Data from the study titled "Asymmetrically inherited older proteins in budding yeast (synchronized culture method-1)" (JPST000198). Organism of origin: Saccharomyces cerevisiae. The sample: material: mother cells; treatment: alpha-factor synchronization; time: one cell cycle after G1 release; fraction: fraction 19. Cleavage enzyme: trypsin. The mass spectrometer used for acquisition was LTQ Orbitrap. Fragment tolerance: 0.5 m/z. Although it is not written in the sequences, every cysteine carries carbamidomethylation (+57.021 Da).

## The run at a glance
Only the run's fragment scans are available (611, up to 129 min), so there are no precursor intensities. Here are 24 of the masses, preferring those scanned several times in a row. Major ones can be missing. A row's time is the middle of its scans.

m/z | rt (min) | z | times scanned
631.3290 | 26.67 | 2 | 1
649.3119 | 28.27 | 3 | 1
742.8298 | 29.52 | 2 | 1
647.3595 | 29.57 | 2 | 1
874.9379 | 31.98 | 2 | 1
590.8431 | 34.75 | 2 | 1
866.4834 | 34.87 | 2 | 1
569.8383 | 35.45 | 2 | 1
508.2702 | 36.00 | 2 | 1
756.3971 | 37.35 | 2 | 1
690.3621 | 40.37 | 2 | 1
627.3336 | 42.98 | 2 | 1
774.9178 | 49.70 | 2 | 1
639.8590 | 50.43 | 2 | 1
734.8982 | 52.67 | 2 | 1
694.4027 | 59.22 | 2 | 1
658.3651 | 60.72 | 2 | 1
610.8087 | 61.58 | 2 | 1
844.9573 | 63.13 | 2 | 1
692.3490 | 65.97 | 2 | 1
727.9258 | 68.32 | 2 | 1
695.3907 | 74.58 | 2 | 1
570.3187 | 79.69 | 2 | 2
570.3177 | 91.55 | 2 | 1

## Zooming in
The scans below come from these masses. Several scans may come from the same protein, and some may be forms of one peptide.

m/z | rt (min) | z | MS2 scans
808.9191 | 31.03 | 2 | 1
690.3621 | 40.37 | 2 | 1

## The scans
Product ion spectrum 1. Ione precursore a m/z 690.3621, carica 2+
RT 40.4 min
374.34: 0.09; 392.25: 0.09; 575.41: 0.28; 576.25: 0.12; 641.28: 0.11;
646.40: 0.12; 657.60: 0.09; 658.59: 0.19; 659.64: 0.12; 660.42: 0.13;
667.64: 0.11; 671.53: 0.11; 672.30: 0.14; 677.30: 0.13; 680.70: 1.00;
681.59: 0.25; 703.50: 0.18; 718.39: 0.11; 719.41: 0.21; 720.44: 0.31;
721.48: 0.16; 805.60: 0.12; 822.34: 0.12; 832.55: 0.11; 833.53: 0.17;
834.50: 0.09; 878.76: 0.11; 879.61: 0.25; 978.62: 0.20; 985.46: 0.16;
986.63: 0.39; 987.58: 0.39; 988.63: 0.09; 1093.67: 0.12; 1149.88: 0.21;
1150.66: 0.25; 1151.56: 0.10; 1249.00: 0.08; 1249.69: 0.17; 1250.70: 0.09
Peptide call: RHPQGKTGQSQR
Match probability: 0.40
Alternative assignments: -
Identified fragments: b3-NH3+ 374.34, y5+ 575.41, b7+ 805.60

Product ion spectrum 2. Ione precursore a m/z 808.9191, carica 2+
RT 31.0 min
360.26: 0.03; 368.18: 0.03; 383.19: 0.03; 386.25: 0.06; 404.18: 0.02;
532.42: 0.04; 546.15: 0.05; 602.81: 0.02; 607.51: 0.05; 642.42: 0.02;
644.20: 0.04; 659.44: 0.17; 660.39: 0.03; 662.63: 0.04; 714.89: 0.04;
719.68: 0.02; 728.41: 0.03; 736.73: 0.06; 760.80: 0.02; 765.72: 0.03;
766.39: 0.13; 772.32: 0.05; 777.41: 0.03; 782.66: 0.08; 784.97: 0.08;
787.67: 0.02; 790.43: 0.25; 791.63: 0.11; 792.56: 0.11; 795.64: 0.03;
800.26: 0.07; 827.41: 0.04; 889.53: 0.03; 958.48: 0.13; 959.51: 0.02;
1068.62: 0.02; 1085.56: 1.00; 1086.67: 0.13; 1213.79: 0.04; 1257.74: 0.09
Peptide call: STSQKPVVMPSDNVK
Match probability: 0.99
Alternative assignments: -
Identified fragments: y3+ 360.26, b4-H2O+ 386.25, b4+ 404.18, b5+ 532.42, y11++ 607.51, y6-NH3+ 642.42, y6+ 659.44, y6+ iso1 660.39, y13++ 714.89, b7+ 728.41, y14++ 765.72, y7+ 790.43, b8+ 827.41, y8+ 889.53, b9+ 958.48, b9+ iso1 959.51, y10-NH3+ 1068.62, y10+ 1085.56, y10+ iso1 1086.67, y11+ 1213.79, b12+ 1257.74

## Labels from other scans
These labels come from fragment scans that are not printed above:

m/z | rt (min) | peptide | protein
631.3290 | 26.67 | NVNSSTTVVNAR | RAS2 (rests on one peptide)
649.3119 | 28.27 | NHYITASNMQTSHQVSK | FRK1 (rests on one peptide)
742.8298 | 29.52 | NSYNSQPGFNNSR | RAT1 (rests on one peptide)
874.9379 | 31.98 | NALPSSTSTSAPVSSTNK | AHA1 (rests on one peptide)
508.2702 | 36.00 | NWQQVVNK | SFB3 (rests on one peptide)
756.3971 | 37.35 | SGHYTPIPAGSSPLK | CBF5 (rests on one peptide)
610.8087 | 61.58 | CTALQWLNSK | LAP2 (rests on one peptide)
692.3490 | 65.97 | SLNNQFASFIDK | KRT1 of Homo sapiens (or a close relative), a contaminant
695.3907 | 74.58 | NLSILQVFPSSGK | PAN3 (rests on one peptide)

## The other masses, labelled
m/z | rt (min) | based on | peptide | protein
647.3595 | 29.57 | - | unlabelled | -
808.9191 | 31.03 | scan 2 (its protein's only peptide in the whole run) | STSQKPVVMPSDNVK | SGN1 (rests on one peptide)
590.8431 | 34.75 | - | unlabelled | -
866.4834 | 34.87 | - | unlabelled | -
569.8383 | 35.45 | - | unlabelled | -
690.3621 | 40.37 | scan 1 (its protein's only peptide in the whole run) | RHPQGKTGQSQR (only a guess) | SYF2, if the peptide is right (rests on one peptide)
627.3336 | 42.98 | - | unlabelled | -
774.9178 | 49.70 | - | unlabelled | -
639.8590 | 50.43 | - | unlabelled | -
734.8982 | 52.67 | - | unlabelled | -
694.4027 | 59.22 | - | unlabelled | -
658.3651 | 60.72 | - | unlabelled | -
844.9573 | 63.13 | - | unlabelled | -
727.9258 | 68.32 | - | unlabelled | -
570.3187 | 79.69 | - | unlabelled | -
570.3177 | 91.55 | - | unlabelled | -